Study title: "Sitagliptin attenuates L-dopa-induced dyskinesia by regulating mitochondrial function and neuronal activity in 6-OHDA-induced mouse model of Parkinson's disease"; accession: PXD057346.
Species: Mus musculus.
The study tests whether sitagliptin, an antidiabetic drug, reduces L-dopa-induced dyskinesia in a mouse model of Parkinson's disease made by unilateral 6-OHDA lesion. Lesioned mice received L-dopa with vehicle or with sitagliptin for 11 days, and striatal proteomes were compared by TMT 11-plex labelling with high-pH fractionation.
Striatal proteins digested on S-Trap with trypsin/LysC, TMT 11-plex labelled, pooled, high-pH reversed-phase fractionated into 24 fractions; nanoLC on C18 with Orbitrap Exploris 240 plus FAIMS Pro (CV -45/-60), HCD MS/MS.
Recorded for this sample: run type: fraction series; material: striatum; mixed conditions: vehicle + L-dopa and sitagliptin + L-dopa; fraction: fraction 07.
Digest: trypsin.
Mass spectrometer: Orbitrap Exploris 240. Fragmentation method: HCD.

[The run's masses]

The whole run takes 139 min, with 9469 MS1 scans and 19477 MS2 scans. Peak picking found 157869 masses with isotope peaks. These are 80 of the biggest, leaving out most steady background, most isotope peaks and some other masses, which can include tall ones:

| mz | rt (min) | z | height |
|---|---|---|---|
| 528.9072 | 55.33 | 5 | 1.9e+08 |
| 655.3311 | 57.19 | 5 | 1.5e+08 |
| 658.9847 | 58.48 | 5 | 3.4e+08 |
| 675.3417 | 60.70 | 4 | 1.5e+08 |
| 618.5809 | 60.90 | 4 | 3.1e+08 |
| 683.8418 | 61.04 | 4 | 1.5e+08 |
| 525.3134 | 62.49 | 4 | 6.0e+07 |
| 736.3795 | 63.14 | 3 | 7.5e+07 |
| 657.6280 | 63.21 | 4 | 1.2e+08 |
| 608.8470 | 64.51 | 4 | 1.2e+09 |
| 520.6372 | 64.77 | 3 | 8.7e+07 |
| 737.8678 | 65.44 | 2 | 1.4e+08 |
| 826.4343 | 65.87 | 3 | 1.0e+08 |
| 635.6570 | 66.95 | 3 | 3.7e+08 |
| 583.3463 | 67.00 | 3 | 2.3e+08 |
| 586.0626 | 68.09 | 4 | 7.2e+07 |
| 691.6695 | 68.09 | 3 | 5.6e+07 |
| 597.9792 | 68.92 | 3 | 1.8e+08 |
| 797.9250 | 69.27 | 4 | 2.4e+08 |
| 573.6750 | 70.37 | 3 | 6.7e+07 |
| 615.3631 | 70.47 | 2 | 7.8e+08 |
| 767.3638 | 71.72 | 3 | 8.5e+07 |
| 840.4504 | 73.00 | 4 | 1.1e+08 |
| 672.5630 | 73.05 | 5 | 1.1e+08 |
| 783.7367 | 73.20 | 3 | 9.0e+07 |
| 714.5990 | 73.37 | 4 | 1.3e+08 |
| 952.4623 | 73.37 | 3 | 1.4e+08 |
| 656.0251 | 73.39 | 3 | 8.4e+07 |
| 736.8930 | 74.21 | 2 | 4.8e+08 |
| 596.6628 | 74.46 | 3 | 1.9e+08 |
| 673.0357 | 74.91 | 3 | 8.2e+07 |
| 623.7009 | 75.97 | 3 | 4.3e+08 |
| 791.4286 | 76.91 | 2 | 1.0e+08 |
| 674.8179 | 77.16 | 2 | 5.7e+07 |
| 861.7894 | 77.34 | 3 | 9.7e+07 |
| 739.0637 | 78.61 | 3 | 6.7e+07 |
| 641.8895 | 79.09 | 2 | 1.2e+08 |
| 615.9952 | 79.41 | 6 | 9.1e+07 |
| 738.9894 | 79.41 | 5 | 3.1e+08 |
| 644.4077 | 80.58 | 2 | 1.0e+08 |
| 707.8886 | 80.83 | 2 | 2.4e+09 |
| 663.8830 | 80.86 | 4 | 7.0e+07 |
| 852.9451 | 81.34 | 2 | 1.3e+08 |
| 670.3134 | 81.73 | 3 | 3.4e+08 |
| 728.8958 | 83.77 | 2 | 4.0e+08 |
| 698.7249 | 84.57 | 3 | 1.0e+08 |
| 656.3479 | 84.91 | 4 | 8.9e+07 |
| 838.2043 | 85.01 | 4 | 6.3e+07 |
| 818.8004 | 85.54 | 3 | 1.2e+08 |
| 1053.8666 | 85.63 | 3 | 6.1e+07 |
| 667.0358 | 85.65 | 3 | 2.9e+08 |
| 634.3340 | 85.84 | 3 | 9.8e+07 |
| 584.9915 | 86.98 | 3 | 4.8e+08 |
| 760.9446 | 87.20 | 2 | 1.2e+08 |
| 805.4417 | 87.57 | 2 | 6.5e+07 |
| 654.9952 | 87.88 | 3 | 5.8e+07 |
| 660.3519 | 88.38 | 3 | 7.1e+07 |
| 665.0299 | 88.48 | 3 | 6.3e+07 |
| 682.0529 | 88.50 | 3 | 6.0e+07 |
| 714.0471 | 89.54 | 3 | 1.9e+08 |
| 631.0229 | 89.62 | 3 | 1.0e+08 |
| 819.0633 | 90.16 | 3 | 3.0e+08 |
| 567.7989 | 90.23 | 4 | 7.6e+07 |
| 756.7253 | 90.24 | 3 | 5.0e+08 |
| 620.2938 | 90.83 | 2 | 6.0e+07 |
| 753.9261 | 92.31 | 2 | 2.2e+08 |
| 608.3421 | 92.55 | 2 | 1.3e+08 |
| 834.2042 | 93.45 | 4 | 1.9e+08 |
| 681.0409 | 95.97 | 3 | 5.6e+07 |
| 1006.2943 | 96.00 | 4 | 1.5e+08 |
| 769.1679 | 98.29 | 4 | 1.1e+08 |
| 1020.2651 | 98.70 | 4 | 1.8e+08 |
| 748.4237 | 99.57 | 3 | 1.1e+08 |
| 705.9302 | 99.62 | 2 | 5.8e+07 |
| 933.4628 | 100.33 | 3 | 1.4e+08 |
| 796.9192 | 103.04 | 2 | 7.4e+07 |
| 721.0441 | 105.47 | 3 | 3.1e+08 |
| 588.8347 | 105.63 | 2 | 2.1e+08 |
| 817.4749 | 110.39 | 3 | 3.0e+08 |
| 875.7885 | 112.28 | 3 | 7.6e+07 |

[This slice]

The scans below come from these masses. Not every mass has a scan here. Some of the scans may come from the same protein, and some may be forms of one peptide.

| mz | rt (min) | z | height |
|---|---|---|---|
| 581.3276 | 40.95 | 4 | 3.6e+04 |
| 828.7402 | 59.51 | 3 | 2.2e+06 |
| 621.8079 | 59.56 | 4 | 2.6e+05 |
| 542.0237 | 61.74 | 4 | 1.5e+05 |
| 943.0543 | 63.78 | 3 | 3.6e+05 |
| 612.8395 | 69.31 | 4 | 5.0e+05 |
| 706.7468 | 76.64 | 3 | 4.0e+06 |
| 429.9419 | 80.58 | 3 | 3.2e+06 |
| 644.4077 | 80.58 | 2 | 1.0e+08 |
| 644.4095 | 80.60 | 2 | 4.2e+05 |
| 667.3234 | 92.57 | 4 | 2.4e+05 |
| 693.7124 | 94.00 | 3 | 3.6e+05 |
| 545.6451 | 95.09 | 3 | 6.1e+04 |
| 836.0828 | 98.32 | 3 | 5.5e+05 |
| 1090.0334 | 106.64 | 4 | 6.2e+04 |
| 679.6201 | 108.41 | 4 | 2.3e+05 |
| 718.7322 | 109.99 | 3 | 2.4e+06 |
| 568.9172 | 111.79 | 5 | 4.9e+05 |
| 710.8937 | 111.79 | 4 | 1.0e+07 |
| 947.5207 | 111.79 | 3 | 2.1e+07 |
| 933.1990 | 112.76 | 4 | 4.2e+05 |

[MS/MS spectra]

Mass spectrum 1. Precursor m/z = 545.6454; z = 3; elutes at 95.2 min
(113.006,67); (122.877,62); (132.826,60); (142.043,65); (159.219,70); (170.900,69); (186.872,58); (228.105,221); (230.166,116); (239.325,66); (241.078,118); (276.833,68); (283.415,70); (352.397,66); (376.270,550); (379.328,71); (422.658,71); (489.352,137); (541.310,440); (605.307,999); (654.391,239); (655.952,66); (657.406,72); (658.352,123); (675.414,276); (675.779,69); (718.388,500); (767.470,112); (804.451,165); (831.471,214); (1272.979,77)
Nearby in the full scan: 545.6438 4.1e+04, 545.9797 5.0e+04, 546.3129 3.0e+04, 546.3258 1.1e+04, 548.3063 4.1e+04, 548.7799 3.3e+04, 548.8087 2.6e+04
Proposed peptide: (tmt)-LM(ox)DLLEEGLK(tmt) - 0.99
Fragment matches: b3 605.307 | y1 376.270 | b4 718.388 | b3-CH4SO 541.310 | y4 675.414 | b4-CH4SO 654.391 | b5 831.471 | y5 804.451 | y2 489.352 | tag ion 230.166 | b5-CH4SO 767.470 | y4-H2O 657.406

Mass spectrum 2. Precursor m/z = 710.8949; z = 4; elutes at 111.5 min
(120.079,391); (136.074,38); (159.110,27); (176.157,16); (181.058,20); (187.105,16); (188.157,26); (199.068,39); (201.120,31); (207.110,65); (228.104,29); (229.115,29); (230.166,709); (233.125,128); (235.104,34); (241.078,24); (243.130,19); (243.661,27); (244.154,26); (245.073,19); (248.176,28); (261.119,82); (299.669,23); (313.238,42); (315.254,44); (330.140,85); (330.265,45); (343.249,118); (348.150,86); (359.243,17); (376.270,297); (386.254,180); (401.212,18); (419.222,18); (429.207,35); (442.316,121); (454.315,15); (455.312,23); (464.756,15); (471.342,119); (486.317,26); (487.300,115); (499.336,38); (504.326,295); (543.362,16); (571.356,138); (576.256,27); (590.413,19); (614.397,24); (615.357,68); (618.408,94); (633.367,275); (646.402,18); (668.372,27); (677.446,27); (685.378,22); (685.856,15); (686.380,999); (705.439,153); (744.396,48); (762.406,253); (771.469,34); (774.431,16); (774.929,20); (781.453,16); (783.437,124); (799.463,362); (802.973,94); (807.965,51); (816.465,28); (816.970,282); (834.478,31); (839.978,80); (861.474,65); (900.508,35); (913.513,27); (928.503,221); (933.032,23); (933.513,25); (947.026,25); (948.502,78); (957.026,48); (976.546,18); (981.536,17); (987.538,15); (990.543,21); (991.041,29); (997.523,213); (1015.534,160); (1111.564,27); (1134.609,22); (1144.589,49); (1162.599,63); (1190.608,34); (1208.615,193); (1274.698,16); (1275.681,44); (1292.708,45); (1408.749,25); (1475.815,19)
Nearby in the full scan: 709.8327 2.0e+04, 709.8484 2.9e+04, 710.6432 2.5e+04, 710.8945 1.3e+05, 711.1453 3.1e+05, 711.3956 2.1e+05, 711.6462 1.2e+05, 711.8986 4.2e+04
Proposed peptide: (tmt)-LVEDLESFLK(tmt)PYSVEEQK(tmt) - 0.99
Fragment matches: b4 686.380 | tag ion 230.166 | F immonium 120.079 | b5 799.463 | y1 376.270 | y2 504.326 | b10^2+ 816.970 | y3 633.367 | y4 762.406 | b6 928.503 | b7-H2O 997.523 | y8 1208.615 | b7 1015.534 | internal SFLK(tmt) 705.439 | b3 571.356 | internal PY-CO 233.125 | y9^2+ 783.437 | b2 442.316 | internal LK(tmt) 471.342 | b1 343.249 | y2-NH3 487.300 | internal FLK(tmt) 618.408 | internal PYS 348.150 | internal PYS-H2O 330.140 | internal PY 261.119 | y10^2+ 839.978 | y6 948.502 | y3-H2O 615.357 | internal SF-CO 207.110 | y5 861.474 | b8 1162.599 | b10-H2O^2+ 807.965 | b8-H2O 1144.589 | y4-H2O 744.396 | y12^2+ 957.026 | a1 315.254 | b9 1275.681 | Y immonium 136.074 | a6 900.508 | y8-H2O 1190.608 | a5 771.469 | internal SF 235.104 | internal VE-CO 201.120 | internal VE 229.115 | b13^2+ M+1 991.041 | internal SV-CO 159.110 | internal PYSVE 576.256 | y11^2+ 913.513 | y7 1111.564 | b4-H2O 668.372 | y2-NH3^2+ 244.154 | y2-H2O 486.317 | b12^2+ 947.026 | internal K(tmt)P 455.312 | a8 1134.609 | b13^2+ 990.543 | y9-NH3^2+ 774.929 | internal ED 245.073 | internal LE 243.130 | y1-NH3 359.243 | b13-H2O^2+ 981.536 | b5-H2O 781.453 | internal SV 187.105 | a3 543.362 | y9-H2O^2+ 774.431 | a7 987.538

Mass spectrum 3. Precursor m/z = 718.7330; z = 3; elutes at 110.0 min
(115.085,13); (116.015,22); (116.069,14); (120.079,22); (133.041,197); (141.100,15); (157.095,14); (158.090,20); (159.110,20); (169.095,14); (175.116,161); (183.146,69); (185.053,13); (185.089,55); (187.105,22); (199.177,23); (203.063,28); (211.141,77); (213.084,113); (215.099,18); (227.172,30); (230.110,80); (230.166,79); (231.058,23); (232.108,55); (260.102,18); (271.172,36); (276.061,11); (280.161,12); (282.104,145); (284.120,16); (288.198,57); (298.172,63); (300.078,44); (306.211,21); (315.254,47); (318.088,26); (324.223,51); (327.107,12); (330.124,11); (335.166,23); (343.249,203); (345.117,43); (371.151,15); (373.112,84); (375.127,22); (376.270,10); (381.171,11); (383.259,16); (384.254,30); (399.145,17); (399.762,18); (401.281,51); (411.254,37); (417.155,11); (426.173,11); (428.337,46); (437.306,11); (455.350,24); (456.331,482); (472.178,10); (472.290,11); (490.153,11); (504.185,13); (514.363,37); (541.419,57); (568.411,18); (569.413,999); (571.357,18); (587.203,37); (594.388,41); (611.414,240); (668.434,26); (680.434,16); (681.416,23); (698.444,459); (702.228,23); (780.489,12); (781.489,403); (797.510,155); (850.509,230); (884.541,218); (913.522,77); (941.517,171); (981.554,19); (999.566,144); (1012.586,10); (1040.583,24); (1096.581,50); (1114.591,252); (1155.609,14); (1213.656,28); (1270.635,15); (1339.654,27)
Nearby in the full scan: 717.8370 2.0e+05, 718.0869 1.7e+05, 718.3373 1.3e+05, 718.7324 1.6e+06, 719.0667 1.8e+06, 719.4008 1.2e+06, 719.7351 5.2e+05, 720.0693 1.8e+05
Proposed peptide: (tmt)-LILPDC(cam)VDDSVSPIILR - 0.99
Fragment matches: b3 569.413 | b2 456.331 | y6 698.444 | b5 781.489 | y10 1114.591 | y5 611.414 | y8 884.541 | b1 343.249 | C(cam) immonium 133.041 | b6 941.517 | y1 175.116 | y7 797.510 | y9 999.566 | internal PD 213.084 | internal PDC(cam) 373.112 | tag ion 230.166 | a6 913.522 | internal LP 211.141 | internal LP-CO 183.146 | internal SPI 298.172 | a3 541.419 | y2 288.198 | internal SP 185.089 | internal C(cam)V-CO 232.108 | y3 401.281 | internal ILP 324.223 | y10-H2O 1096.581 | a1 315.254 | a2 428.337 | internal DDS-H2O 300.078 | y5-NH3 594.388 | internal PDC(cam)VD 587.203 | internal SPII 411.254 | y4 514.363 | y2-NH3 271.172 | y3-NH3 384.254 | internal IL 227.172 | internal DS 203.063 | y11 1213.656 | b10-H2O 1339.654 | internal DDS 318.088 | b7 1040.583 | y6-NH3 681.416 | internal PDC(cam)VDD 702.228 | internal IL-CO 199.177 | internal DD 231.058 | internal DC(cam)V 375.127 | internal SV 187.105 | y5^2+ 306.211 | internal SV-CO 159.110 | y1-NH3 158.090 | y9-H2O 981.554 | internal VD 215.099 | internal C(cam)V 260.102 | y6-H2O 680.434 | b9 1270.635 | b8 1155.609 | internal SP-CO 157.095 | internal SV-H2O 169.095 | internal DS-H2O 185.053 | y7-NH3 780.489 | internal SPI-H2O 280.161 | internal VDD 330.124 | internal DC(cam)VD 490.153 | internal VDDS 417.155 | internal DC(cam) 276.061 | internal PIIL 437.306 | a7 1012.586 | internal PDC(cam)V 472.178

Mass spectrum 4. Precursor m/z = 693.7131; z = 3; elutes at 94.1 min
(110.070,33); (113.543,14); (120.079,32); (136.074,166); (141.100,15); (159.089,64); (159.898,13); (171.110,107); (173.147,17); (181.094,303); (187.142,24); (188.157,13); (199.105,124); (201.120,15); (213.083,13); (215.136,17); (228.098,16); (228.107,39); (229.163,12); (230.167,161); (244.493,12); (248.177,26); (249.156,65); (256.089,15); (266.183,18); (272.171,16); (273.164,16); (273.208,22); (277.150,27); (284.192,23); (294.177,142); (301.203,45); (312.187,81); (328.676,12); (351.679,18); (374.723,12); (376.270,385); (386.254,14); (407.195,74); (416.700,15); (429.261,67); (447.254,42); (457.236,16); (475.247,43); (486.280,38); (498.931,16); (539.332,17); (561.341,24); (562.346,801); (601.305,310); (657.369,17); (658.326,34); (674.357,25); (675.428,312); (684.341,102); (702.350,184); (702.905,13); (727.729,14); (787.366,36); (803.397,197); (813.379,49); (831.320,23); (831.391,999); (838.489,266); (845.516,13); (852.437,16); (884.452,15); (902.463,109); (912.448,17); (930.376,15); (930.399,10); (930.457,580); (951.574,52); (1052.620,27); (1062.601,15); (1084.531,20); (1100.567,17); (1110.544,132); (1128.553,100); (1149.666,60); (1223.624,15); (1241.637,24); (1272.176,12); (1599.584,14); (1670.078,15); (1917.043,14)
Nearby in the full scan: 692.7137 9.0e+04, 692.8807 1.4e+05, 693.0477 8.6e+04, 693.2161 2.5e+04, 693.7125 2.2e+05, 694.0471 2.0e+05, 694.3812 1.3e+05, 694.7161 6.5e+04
Proposed peptide: (tmt)-AQGDTEVPTLYLWK(tmt) - 0.99
Fragment matches: b6 831.391 | y2 562.346 | b7 930.457 | y1 376.270 | y3 675.428 | b4 601.305 | internal PT-H2O 181.094 | y4 838.489 | a6 803.397 | b5 702.350 | Y immonium 136.074 | tag ion 230.167 | internal PTL-H2O 294.177 | b9-H2O 1110.544 | internal PT 199.105 | a7 902.463 | internal PT-CO 171.110 | b5-H2O 684.341 | b9 1128.553 | internal PTL 312.187 | b2 429.261 | internal LY-CO 249.156 | W immonium 159.089 | y7 1149.666 | y5 951.574 | b6-H2O 813.379 | b1 301.203 | internal PTLY 475.247 | b3 486.280 | internal LY 277.150 | y6 1052.620 | a5 674.357 | b10 1241.637 | internal TL-CO 187.142 | a1 273.208 | a9 1100.567 | b7-H2O 912.448 | internal TL 215.136 | y2-NH3^2+ 273.164 | b10-H2O 1223.624

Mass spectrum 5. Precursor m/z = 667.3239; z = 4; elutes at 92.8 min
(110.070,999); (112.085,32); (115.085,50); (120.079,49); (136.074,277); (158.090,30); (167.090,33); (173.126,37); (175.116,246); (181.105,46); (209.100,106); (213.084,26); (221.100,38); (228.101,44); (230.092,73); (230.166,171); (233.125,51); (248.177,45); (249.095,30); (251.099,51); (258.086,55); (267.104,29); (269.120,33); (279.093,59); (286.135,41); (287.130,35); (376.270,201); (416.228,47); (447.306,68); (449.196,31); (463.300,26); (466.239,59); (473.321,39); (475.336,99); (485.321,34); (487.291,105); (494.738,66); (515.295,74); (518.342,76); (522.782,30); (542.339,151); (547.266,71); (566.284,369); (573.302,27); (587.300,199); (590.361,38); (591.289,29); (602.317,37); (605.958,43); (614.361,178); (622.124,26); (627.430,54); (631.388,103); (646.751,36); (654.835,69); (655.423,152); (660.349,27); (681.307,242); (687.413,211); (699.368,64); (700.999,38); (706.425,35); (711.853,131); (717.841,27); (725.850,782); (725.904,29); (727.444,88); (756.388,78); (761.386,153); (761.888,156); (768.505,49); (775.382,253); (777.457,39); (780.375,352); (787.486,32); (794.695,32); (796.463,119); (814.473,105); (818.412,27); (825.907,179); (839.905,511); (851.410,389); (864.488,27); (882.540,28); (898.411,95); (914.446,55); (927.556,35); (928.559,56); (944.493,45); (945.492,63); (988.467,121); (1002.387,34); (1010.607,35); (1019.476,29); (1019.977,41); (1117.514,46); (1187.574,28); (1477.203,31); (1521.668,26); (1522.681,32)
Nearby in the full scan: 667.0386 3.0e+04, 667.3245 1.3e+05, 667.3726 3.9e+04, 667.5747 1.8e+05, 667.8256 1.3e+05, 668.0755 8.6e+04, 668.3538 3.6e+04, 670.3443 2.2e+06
Proposed peptide: (tmt)-GEMIDRIEYNVEHAVDYVER - 0.99
Fragment matches: H immonium 110.070 | b10^2+ 725.850 | b12^2+ 839.905 | y7 851.410 | y4 566.284 | y6 780.375 | Y immonium 136.074 | y1 175.116 | y5 681.307 | b8^2+ 587.300 | tag ion 230.166 | y8 988.467 | internal HA 209.100 | b3 547.266 | y8^2+ 494.738 | b6^2+ 466.239 | internal DY 279.093 | b6-NH3 914.446 | internal DY-CO 251.099 | b2 416.228 | internal HA-CO 181.105 | y9 1117.514 | b13^3+ 605.958 | internal AVD 286.135 | b16^3+ 700.999 | y2-NH3 287.130 | R-NH3 immonium 112.085 | internal AVDY 449.196 | y1-NH3 158.090 | b7^2+ 522.782 | internal EH-H2O 249.095 | internal EH 267.104 | b4 660.349

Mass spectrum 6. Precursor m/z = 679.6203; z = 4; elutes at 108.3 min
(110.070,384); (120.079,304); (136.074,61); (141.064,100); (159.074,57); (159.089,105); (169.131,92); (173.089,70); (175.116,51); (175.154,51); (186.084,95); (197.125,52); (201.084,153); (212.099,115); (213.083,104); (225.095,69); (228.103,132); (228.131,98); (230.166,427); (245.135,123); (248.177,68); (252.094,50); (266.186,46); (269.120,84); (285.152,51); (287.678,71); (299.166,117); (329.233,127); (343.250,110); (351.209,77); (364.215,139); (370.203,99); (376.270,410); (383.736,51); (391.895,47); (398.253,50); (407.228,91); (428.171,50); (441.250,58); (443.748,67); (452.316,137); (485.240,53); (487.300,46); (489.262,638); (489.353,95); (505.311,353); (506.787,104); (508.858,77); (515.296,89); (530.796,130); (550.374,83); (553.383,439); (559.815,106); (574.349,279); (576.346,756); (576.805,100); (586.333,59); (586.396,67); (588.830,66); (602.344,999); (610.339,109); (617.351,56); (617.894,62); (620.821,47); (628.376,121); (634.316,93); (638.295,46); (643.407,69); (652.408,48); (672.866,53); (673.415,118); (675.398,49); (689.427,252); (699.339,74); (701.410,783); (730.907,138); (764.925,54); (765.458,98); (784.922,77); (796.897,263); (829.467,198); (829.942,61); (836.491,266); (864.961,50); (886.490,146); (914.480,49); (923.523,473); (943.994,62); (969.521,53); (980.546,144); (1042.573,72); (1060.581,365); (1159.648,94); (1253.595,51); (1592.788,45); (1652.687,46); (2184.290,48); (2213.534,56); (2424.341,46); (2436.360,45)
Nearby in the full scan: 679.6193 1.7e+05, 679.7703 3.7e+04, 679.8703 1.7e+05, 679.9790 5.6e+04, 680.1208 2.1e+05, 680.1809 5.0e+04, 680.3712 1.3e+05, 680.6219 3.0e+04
Proposed peptide: (tmt)-VC(cam)LVQGTAEALNAVHSFIAEK(tmt) - 0.99
Fragment matches: b3 602.344 | b4 701.410 | y3 576.346 | b2 489.262 | y6 923.523 | tag ion 230.166 | y1 376.270 | H immonium 110.070 | y7 1060.581 | y2 505.311 | F immonium 120.079 | a3 574.349 | y5 836.491 | y4 689.427 | b5 829.467 | internal AE 201.084 | b6 886.490 | y7^2+ 530.796 | b1 329.233 | a4 673.415 | internal ALN 299.166 | internal GT-H2O 141.064 | internal ALNA 370.203 | internal VQ 228.131 | internal QG 186.084 | y8 1159.648 | y7-H2O 1042.573 | internal TA 173.089 | internal HS 225.095 | y16^2+ 943.994 | internal GT 159.074 | y12^2+ 764.925 | b7-H2O 969.521 | y10^2+ 672.866 | internal HSFI 485.240 | internal VQG 285.152 | y14^2+ 864.961 | y2-H2O 487.300

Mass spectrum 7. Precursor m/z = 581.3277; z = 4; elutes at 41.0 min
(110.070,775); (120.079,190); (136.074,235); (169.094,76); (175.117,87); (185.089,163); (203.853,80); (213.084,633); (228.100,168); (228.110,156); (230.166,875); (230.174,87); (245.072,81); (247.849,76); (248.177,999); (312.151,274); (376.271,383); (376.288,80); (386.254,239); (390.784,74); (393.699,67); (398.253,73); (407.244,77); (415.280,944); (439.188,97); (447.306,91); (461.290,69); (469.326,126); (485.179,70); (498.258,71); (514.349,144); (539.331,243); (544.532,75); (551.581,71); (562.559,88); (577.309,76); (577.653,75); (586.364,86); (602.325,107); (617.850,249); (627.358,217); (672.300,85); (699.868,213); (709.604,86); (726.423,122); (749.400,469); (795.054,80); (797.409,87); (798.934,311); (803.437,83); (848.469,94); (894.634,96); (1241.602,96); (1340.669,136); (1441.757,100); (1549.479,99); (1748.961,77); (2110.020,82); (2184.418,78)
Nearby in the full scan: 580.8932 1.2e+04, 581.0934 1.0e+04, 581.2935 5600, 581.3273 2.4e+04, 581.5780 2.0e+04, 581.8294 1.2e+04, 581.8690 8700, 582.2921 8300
Proposed peptide: GK(tmt)PDVVVK(tmt)EDEEYK(tmt) - 0.99
Fragment matches: b2 415.280 | tag ion 230.166 | y8^2+ 749.400 | y1 376.271 | y9^2+ 798.934 | internal PDV 312.151 | y2 539.331 | Y immonium 136.074 | b4 627.358 | y7^2+ 699.868 | b5 726.423 | internal K(tmt)ED 602.325 | y10^2+ 848.469 | y4 797.409 | internal VK(tmt)E 586.364 | b2-NH3 398.253

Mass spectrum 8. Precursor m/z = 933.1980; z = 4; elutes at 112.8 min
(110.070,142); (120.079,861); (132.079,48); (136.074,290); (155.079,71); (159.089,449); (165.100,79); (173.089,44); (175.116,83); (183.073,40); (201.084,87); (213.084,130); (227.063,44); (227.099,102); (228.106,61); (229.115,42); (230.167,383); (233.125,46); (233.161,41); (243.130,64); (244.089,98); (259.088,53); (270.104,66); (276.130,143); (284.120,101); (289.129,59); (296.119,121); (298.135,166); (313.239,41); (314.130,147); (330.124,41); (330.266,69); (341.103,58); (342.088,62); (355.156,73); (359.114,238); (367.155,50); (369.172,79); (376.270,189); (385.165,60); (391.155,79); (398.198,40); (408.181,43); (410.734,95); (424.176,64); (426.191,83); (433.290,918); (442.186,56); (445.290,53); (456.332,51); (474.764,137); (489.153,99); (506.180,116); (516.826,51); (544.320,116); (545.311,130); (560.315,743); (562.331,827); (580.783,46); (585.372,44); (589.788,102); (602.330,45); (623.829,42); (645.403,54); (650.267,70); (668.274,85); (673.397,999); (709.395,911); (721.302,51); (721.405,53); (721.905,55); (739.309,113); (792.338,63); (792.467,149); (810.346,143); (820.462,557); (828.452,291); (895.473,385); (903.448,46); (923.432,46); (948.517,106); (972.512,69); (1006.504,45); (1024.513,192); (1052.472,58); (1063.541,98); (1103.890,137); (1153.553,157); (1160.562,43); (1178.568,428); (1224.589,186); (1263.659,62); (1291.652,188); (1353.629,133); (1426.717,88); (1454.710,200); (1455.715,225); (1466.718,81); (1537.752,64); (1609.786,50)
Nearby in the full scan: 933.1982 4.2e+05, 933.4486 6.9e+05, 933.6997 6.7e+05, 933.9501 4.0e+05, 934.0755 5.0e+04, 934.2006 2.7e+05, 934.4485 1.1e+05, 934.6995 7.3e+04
Proposed peptide: K(tmt)SDLFQDDLYPDTAGPEAALEAEEWFEGK(tmt) - 0.99
Fragment matches: b4 673.397 | y2 433.290 | y4 709.395 | F immonium 120.079 | y3 562.331 | b3 560.315 | b5 820.462 | W immonium 159.089 | b8 1178.568 | y5 895.473 | tag ion 230.167 | Y immonium 136.074 | internal QDD 359.114 | b10 M+1 1455.715 | b10 1454.710 | y6 1024.513 | y1 376.270 | b9 1291.652 | y8 1224.589 | internal PEA 298.135 | y7 1153.553 | a5 792.467 | internal PDT 314.130 | internal FQ 276.130 | b6^2+ 474.764 | y9 1353.629 | internal PD 213.084 | internal PDT-H2O 296.119 | internal FQDD 506.180 | y3-H2O 544.320 | b6 948.517 | internal PE 227.099 | b8^2+ 589.788 | internal GPE 284.120 | b7 1063.541 | internal QD 244.089 | b5^2+ 410.734 | a10 1426.717 | internal EA 201.084 | y10 1466.718 | internal FQD 391.155 | internal PEAA 369.172 | internal AGPE 355.156 | internal GP 155.079 | a1 330.266 | internal LE 243.130 | y11 1537.752 | a9 1263.659 | internal PDTA 385.165 | internal PDTAG 442.186 | a4 645.403 | internal EE 259.088 | b2 445.290 | b8-H2O^2+ 580.783 | y6-H2O 1006.504 | internal TA 173.089 | b8-H2O 1160.562 | internal DL 229.115 | internal EAE 330.124 | internal EA-H2O 183.073

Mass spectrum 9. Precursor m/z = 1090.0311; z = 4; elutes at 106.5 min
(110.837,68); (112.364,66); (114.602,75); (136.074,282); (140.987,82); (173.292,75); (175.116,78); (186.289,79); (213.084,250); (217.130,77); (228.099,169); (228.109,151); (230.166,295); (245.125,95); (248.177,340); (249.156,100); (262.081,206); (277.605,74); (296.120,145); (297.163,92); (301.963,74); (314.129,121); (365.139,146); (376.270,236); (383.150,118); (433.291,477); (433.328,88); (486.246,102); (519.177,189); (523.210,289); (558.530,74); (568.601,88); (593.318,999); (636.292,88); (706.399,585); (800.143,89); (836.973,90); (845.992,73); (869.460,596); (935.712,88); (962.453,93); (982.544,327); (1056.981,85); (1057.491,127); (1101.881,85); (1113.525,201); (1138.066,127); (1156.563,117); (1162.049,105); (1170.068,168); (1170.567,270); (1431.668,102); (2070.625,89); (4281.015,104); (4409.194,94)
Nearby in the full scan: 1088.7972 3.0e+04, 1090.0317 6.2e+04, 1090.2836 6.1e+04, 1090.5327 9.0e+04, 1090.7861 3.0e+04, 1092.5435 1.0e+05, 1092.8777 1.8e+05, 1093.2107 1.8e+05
Proposed peptide: (tmt)-NM(ox)QEPIALHEMDTSNGVLLPFYDPDTSIIYLC(cam)GK(tmt) via the M+1 peak - 0.55; (tmt)-NMQEPIALHEM(ox)DTSNGVLLPFYDPDTSIIYLC(cam)GK(tmt) via the M+1 peak - 0.30; other - 0.15
Too few site-determining ions to place the modification firmly.
Fragment matches under the best match: y3 593.318 | y5 869.460 | y4 706.399 | y2 433.291 | y6 982.544 | tag ion 230.166 | internal PFYD 523.210 | Y immonium 136.074 | b19^2+ M+1 1170.567 | internal DP 213.084 | y1 376.270 | b18^2+ 1113.525 | b19^2+ 1170.068 | internal PDT-H2O 296.120 | b17^2+ M+1 1057.491 | internal PDT 314.129 | internal PF 245.125 | y3^2+ 297.163 | b17^2+ 1056.981 | internal PF-CO 217.130

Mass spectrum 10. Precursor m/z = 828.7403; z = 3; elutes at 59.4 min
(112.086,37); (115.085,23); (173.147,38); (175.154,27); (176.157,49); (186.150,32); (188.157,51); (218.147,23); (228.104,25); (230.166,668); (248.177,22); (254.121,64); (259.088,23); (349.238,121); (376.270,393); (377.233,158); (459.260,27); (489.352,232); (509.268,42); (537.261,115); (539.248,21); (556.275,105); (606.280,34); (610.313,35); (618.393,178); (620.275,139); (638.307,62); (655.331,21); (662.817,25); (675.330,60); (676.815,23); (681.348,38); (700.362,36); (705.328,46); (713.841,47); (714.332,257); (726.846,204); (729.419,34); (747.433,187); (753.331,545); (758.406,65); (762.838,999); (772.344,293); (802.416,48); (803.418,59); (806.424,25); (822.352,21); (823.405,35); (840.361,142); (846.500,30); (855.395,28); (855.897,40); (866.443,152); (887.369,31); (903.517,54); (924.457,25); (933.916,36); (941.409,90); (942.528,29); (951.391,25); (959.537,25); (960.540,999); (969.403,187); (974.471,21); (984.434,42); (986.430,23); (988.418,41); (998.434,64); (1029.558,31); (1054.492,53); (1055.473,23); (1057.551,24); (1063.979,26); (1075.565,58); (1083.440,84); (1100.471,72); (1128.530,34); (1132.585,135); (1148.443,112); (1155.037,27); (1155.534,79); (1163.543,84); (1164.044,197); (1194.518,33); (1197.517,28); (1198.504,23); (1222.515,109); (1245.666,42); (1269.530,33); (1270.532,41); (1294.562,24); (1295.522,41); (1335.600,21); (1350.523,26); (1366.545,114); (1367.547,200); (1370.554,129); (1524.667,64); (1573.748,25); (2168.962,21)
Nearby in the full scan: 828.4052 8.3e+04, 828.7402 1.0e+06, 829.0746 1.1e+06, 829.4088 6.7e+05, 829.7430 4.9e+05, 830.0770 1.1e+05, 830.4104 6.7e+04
Proposed peptide: (tmt)-FC(cam)TDSENRIGN(deam)GGVEEIK(tmt) - 0.99
Fragment matches: b11^2+ 762.838 | y7 960.540 | tag ion 230.166 | b4 753.331 | y1 376.270 | y2 489.352 | y4 747.433 | b6 969.403 | y3 618.393 | b1 377.233 | y14^2+ 866.443 | b5 840.361 | b8^2+ 620.275 | y9 1132.585 | a1 349.238 | b2 537.261 | b8-NH3 1222.515 | a6 941.409 | b7 1083.440 | y12^2+ 758.406 | b16^2+ 998.434 | b11 1524.667 | b3 638.307 | y8 1075.565 | y6 903.517 | y17^2+ 1054.492 | b10^2+ 705.328 | a2 509.268 | y10 1245.666 | R-NH3 immonium 112.086 | b15^2+ 933.916 | a3 610.313 | y4-H2O 729.419 | y5 846.500 | y7-H2O 942.528 | b6-H2O 951.391 | y8-H2O 1057.551 | b9^2+ 676.815 | internal EE 259.088 | b5-H2O 822.352 | y16^2+ 974.471 | b9-NH3 1335.600

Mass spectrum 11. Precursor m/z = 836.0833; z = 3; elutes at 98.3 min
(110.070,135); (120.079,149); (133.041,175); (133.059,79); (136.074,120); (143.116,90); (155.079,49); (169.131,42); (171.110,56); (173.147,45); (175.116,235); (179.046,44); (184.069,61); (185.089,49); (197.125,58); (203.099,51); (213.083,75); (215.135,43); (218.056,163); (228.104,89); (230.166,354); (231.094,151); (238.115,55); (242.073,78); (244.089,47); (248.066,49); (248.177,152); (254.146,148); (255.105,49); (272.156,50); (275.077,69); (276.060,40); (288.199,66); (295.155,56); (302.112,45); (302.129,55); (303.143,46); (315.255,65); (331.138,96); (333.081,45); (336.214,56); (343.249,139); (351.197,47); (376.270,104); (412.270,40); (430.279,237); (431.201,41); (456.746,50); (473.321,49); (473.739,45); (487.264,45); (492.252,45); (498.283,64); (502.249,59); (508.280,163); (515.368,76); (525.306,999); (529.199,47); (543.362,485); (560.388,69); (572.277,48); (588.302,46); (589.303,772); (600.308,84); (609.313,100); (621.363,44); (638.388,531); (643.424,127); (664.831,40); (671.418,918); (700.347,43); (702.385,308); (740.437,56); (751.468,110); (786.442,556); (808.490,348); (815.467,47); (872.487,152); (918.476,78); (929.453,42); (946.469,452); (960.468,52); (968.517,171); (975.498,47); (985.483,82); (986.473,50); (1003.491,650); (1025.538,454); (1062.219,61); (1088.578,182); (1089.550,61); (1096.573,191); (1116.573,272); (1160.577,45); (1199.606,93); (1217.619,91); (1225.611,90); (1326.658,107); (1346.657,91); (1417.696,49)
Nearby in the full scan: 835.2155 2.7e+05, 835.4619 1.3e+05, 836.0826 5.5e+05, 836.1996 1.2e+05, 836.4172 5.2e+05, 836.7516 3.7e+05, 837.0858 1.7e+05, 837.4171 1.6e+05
Proposed peptide: (tmt)-LSLQN(deam)C(cam)GLTEAGC(cam)GILPGM(ox)LR - 0.95
Fragment matches: y5-CH4SO 525.306 | b4 671.418 | y5 589.303 | b7 1003.491 | b5 786.442 | y6-CH4SO 638.388 | b3 543.362 | y10-CH4SO 1025.538 | b6 946.469 | tag ion 230.166 | y8-CH4SO 808.490 | y6 702.385 | b8 1116.573 | b2 430.279 | y1 175.116 | y11-CH4SO 1096.573 | a8 1088.578 | C(cam) immonium 133.041 | y9-CH4SO 968.517 | internal C(cam)G 218.056 | y8 872.487 | internal TE 231.094 | internal GLT-H2O 254.146 | b1 343.249 | a4 643.424 | y7-CH4SO 751.468 | y13-CH4SO 1326.658 | internal C(cam)GL 331.138 | b9-H2O 1199.606 | b9 1217.619 | b10 1346.657 | internal GL-CO 143.116 | y12-CH4SO 1225.611 | b7-H2O 985.483 | a6 918.476 | a3 515.368 | internal TE-H2O 213.083 | internal GC(cam)G 275.077 | y2 288.199 | a1 315.255 | internal LT-H2O 197.125 | internal GL 171.110 | y5^2+ 295.155 | internal TEA 302.129 | y4-NH3^2+ 238.115 | internal TE-CO 203.099 | b7-NH3 986.473 | internal GLT 272.156 | b11 1417.696 | internal N(deam)C(cam)-CO 248.066 | internal PG 155.079 | y5-NH3 572.277 | y7 815.467 | internal QN(deam) 244.089 | a7 975.498 | y11 1160.577 | internal N(deam)C(cam)G 333.081 | y4 492.252 | internal PGM(ox) 302.112 | internal LT 215.135 | b6-NH3 929.453 | b2-H2O 412.270 | internal N(deam)C(cam) 276.060

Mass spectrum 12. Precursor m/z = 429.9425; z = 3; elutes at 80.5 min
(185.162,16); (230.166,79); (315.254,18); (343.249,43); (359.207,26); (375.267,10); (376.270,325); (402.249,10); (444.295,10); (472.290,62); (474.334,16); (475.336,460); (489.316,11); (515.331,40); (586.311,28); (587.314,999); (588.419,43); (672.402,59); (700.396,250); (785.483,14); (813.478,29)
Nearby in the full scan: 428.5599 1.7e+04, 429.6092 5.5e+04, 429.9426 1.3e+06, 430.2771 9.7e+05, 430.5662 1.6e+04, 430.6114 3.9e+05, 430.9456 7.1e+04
Proposed peptide: (tmt)-LEDLIVK(tmt) - 0.99
Fragment matches: b3 587.314 | y2 475.336 | y1 376.270 | b4 700.396 | tag ion 230.166 | b2 472.290 | a4 672.402 | b1 343.249 | y3 588.419 | b5 813.478 | a1 315.254 | a5 785.483 | a2 444.295

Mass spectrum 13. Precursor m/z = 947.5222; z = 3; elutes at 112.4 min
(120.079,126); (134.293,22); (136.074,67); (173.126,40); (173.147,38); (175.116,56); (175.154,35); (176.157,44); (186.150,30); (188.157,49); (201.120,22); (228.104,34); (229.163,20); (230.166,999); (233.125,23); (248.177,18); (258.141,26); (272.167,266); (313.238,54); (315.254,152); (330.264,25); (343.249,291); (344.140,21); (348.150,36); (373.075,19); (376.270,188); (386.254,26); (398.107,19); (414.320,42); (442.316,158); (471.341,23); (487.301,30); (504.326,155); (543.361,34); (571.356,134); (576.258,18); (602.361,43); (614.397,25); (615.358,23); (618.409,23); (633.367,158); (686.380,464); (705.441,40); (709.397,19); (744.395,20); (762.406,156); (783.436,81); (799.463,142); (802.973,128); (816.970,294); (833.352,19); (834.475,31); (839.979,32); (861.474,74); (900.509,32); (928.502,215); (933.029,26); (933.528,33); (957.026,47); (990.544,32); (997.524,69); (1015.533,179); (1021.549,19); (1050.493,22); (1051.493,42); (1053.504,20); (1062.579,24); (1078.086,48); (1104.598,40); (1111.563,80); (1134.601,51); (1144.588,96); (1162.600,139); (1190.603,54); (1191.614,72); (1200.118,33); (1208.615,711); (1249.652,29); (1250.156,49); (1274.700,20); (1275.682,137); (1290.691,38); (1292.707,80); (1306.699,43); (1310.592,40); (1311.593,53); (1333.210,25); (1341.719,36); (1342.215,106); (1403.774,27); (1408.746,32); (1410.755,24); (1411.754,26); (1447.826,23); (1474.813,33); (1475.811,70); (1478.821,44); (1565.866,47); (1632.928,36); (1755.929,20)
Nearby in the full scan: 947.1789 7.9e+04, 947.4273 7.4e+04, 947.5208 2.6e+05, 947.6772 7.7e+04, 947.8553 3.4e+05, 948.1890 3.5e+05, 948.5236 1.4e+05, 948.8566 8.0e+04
Same neutral mass as scan 2, in a different charge state. Recurring here: scan 2's y3, y4, y5, y7, y8, y9^2+, y10^2+ and y12^2+.
Proposed peptide: (tmt)-LVEDLESFLK(tmt)PYSVEEQK(tmt) - 0.99
Fragment matches: tag ion 230.166 | y8 1208.615 | b4 686.380 | b10^2+ 816.970 | b1 343.249 | b6 928.502 | y1 376.270 | b7 1015.533 | b2 442.316 | y3 633.367 | y4 762.406 | y2 504.326 | a1 315.254 | b5 799.463 | b8 1162.600 | b9 1275.682 | b3 571.356 | F immonium 120.079 | b8-H2O 1144.588 | y9^2+ 783.436 | y7 1111.563 | y5 861.474 | y16-NH3^2+ 1191.614 | b7-H2O 997.524 | Y immonium 136.074 | y8-H2O 1190.603 | a8 1134.601 | y17^2+ M+1 1250.156 | y14^2+ 1078.086 | y12^2+ 957.026 | y9 1565.866 | a2 414.320 | b15^2+ 1104.598 | internal SFLK(tmt) 705.441 | b10 1632.928 | internal PYS 348.150 | a3 543.361 | y16^2+ 1200.118 | a6 900.509 | b13^2+ 990.544 | y10^2+ 839.979 | y2-NH3 487.301 | y17^2+ 1249.652 | y3-H2O 615.358 | internal FLK(tmt) 618.409 | internal LK(tmt) 471.341 | internal VED 344.140 | y4-H2O 744.395 | y13^2+ 1021.549 | internal PYSVE 576.258

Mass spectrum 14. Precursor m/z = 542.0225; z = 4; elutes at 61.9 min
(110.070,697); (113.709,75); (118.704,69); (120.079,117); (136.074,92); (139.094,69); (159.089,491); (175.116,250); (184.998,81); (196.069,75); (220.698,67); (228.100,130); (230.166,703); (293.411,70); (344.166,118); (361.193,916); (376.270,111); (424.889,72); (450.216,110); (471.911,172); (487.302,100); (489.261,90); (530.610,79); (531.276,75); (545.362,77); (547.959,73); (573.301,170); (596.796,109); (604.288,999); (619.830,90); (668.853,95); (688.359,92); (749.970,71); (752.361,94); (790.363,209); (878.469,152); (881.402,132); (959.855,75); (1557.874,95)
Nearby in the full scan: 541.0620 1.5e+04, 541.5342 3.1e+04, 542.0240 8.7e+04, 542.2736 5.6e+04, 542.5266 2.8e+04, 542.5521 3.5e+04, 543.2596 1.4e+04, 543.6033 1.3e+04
Proposed peptide: (tmt)-VC(cam)DWHK(tmt)ELYDWR - 0.99
Fragment matches: b3 604.288 | y2 361.193 | tag ion 230.166 | H immonium 110.070 | W immonium 159.089 | y1 175.116 | b4 790.363 | b7^3+ 471.911 | y6 881.402 | y2-NH3 344.166 | internal K(tmt)E 487.302 | y5 752.361 | y8^2+ 688.359 | Y immonium 136.074 | b2 489.261 | y7^2+ 619.830

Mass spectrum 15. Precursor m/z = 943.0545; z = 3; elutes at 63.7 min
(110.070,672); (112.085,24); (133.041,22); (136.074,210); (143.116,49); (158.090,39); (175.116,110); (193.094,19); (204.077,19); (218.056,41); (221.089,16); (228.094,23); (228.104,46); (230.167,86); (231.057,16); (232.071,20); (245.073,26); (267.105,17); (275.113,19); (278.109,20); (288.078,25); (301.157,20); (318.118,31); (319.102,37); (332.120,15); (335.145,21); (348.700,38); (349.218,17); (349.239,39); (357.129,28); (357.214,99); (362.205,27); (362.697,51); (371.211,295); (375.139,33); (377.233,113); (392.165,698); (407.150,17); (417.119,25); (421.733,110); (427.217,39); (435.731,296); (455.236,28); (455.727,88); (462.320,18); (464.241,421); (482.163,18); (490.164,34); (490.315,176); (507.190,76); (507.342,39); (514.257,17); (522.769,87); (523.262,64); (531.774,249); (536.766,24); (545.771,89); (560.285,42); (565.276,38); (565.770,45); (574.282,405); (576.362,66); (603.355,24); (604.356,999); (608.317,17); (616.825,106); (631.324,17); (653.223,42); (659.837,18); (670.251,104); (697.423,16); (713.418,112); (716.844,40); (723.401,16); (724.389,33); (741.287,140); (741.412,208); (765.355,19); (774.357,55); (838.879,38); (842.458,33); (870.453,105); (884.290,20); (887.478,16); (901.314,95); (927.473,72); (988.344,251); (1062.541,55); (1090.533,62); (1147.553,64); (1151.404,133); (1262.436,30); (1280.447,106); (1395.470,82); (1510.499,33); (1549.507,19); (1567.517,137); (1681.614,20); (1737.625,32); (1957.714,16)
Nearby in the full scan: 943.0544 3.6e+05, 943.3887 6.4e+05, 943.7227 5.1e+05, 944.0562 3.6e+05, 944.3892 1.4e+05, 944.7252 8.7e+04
Proposed peptide: (tmt)-FLNHEGYGIGDDEYSC(cam)AYDGC(cam)R - 0.99
Fragment matches: b3 604.356 | y3 392.165 | H immonium 110.070 | b6^2+ 464.241 | b8^2+ 574.282 | b5^2+ 435.731 | b4^2+ 371.211 | y8 988.344 | Y immonium 136.074 | b4 741.412 | b2 490.315 | y6 741.287 | y13 1567.517 | y9 1151.404 | b1 377.233 | a4 713.418 | y1 175.116 | y10 1280.447 | b5 870.453 | y5 670.251 | y7 901.314 | b7^2+ 545.771 | b6-NH3^2+ 455.727 | tag ion 230.167 | y11 1395.470 | y4 507.190 | b6 927.473 | a3 576.362 | b8 1147.553 | b7 1090.533 | a7 1062.541 | b12^2+ 774.357 | b4-NH3^2+ 362.697 | b8-NH3^2+ 565.770 | y5-NH3 653.223 | internal GC(cam) 218.056 | b11^2+ 716.844 | b5-NH3^2+ 427.217 | y1-NH3 158.090 | a1 349.239 | b8-H2O^2+ 565.276 | b13^2+ 838.879 | internal SC(cam)A 319.102 | y4-NH3 490.164 | a5 842.458 | y12 1510.499 | y3-NH3 375.139 | b4-NH3 724.389 | y15 1737.625 | y2-NH3 318.118 | y10-H2O 1262.436 | b6-H2O^2+ 455.236 | b4-H2O^2+ 362.205 | internal DE 245.073 | internal GDD 288.078 | internal GDDE 417.119 | b7-H2O^2+ 536.766 | R-NH3 immonium 112.085 | C(cam) immonium 133.041 | y2 335.145 | y7-NH3 884.290 | internal GYG 278.109 | internal C(cam)A 232.071 | b12-H2O^2+ 765.355 | internal GY-CO 193.094 | internal C(cam)A-CO 204.077 | y13-H2O 1549.507 | a2 462.320 | internal YSC(cam)A 482.163 | internal HE 267.105 | internal EGYG 407.150 | b4-H2O 723.401 | internal GY 221.089 | y17 1957.714 | internal DD 231.057

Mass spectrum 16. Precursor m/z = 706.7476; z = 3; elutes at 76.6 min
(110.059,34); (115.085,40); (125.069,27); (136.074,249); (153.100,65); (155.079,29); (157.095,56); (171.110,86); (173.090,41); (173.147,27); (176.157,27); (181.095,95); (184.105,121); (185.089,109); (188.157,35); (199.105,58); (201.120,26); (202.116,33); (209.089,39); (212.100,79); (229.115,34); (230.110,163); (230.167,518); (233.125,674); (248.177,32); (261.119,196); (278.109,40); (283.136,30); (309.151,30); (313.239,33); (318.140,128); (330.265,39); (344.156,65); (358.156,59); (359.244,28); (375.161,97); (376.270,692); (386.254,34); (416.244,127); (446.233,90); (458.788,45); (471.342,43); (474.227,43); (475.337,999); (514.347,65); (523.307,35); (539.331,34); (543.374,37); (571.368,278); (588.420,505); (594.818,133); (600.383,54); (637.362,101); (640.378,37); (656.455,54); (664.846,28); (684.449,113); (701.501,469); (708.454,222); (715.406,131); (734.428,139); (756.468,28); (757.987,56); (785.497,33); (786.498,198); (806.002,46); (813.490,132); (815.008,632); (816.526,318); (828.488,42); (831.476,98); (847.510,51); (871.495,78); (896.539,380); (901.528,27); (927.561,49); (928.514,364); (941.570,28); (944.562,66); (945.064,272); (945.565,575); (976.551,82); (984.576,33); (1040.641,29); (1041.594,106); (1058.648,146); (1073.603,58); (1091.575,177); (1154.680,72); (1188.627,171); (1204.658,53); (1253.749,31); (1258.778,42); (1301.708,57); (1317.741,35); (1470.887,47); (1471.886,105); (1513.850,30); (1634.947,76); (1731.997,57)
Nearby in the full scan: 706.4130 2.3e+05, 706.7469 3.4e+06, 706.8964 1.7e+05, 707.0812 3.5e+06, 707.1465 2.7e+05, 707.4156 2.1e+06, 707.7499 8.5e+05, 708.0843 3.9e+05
Against scan 12, this peptide measures about 830.42 Da heavier. Recurring here: that scan's y1, y2 and y3.
Proposed peptide: GATPYGGVK(tmt)LEDLIVK(tmt) - 0.99
Fragment matches: y2 475.337 | y1 376.270 | internal PY-CO 233.125 | y11^2+ 815.008 | y6 945.565 | tag ion 230.167 | y3 588.420 | y4 701.501 | y12^2+ 896.539 | y5 816.526 | internal GGVK(tmt) 571.368 | y13^2+ 945.064 | Y immonium 136.074 | y8^2+ 708.454 | y10^2+ 786.498 | internal PY 261.119 | b3 230.110 | y7 1058.648 | internal K(tmt)LED 715.406 | internal PYG 318.140 | internal PYGGVK(tmt) 831.476 | internal PYGG 375.161 | internal TP-H2O 181.095 | internal TP-CO 171.110 | b3-H2O 212.100 | internal GVK(tmt) 514.347 | internal LED 358.156 | internal TP 199.105 | y9^2+ 757.987 | internal GV 157.095 | internal K(tmt)LE 600.383 | y6-H2O 927.561 | y11-H2O^2+ 806.002 | internal K(tmt)L 471.342 | internal PYGGV 474.227 | internal AT 173.090 | internal YGG 278.109 | internal DL 229.115 | a3 202.116 | b4-H2O 309.151 | internal AT-H2O 155.079 | y7-H2O 1040.641 | y1-NH3 359.244 | internal DL-CO 201.120

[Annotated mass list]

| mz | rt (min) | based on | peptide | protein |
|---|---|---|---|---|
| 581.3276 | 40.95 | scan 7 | GK(tmt)PDVVVK(tmt)EDEEYK(tmt) | Acat1 |
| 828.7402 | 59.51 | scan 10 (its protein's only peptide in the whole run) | (tmt)-FC(cam)TDSENRIGN(deam)GGVEEIK(tmt) | Stk38l (rests on one peptide) |
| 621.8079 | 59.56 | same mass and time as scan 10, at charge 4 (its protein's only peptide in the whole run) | (tmt)-FC(cam)TDSENRIGN(deam)GGVEEIK(tmt) | Stk38l (rests on one peptide) |
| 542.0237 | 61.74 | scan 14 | (tmt)-VC(cam)DWHK(tmt)ELYDWR | Thsd7a |
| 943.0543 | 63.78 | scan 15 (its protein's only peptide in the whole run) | (tmt)-FLNHEGYGIGDDEYSC(cam)AYDGC(cam)R | Rspry1 (rests on one peptide) |
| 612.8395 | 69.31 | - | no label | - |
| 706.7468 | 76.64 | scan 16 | GATPYGGVK(tmt)LEDLIVK(tmt) | Acat1 |
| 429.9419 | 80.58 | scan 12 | (tmt)-LEDLIVK(tmt) | Acat1 |
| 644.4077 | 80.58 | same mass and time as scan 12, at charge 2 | (tmt)-LEDLIVK(tmt) | Acat1 |
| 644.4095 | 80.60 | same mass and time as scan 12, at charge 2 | (tmt)-LEDLIVK(tmt) | Acat1 |
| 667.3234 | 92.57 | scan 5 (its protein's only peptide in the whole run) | (tmt)-GEMIDRIEYNVEHAVDYVER | Stx1a (rests on one peptide) |
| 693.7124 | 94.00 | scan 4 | (tmt)-AQGDTEVPTLYLWK(tmt) | Thsd7a |
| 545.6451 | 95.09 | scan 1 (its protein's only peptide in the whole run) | (tmt)-LM(ox)DLLEEGLK(tmt) | Rars1 (rests on one peptide) |
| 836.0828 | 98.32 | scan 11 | (tmt)-LSLQN(deam)C(cam)GLTEAGC(cam)GILPGM(ox)LR | Rnh1 |
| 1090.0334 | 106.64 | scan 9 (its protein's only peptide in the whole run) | (tmt)-NM(ox)QEPIALHEMDTSNGVLLPFYDPDTSIIYLC(cam)GK(tmt) via the M+1 peak (site uncertain) | Coro1c (rests on one peptide) |
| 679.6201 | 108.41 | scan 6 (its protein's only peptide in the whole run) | (tmt)-VC(cam)LVQGTAEALNAVHSFIAEK(tmt) | Nova2 (rests on one peptide) |
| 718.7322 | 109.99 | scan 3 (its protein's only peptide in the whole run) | (tmt)-LILPDC(cam)VDDSVSPIILR | Itgam (rests on one peptide) |
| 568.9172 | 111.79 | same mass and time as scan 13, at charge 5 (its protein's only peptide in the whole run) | (tmt)-LVEDLESFLK(tmt)PYSVEEQK(tmt) | Atp1b3 (rests on one peptide) |
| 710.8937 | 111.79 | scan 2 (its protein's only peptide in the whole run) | (tmt)-LVEDLESFLK(tmt)PYSVEEQK(tmt) | Atp1b3 (rests on one peptide) |
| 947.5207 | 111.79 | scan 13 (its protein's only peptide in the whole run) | (tmt)-LVEDLESFLK(tmt)PYSVEEQK(tmt) | Atp1b3 (rests on one peptide) |
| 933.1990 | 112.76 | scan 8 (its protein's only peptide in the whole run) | K(tmt)SDLFQDDLYPDTAGPEAALEAEEWFEGK(tmt) | Coro1c (rests on one peptide) |

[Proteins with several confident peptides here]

- Scans 4 and 14: 2 peptides of Thrombospondin type-1 domain-containing protein 7A (Thsd7a, Q69ZU6). These scans cover residues 38-51 and 103-114 of its 1645 residues.
- Scans 7, 12 and 16: 3 peptides of Acetyl-CoA acetyltransferase, mitochondrial (Acat1, Q8QZT1). These scans cover residues 163-178 and 241-254 of its 424 residues.
- Scans 8 and 9: 2 peptides of Coronin-1C (Coro1c, Q9WUM4). These scans cover residues 252-285 and 353-381 of its 474 residues.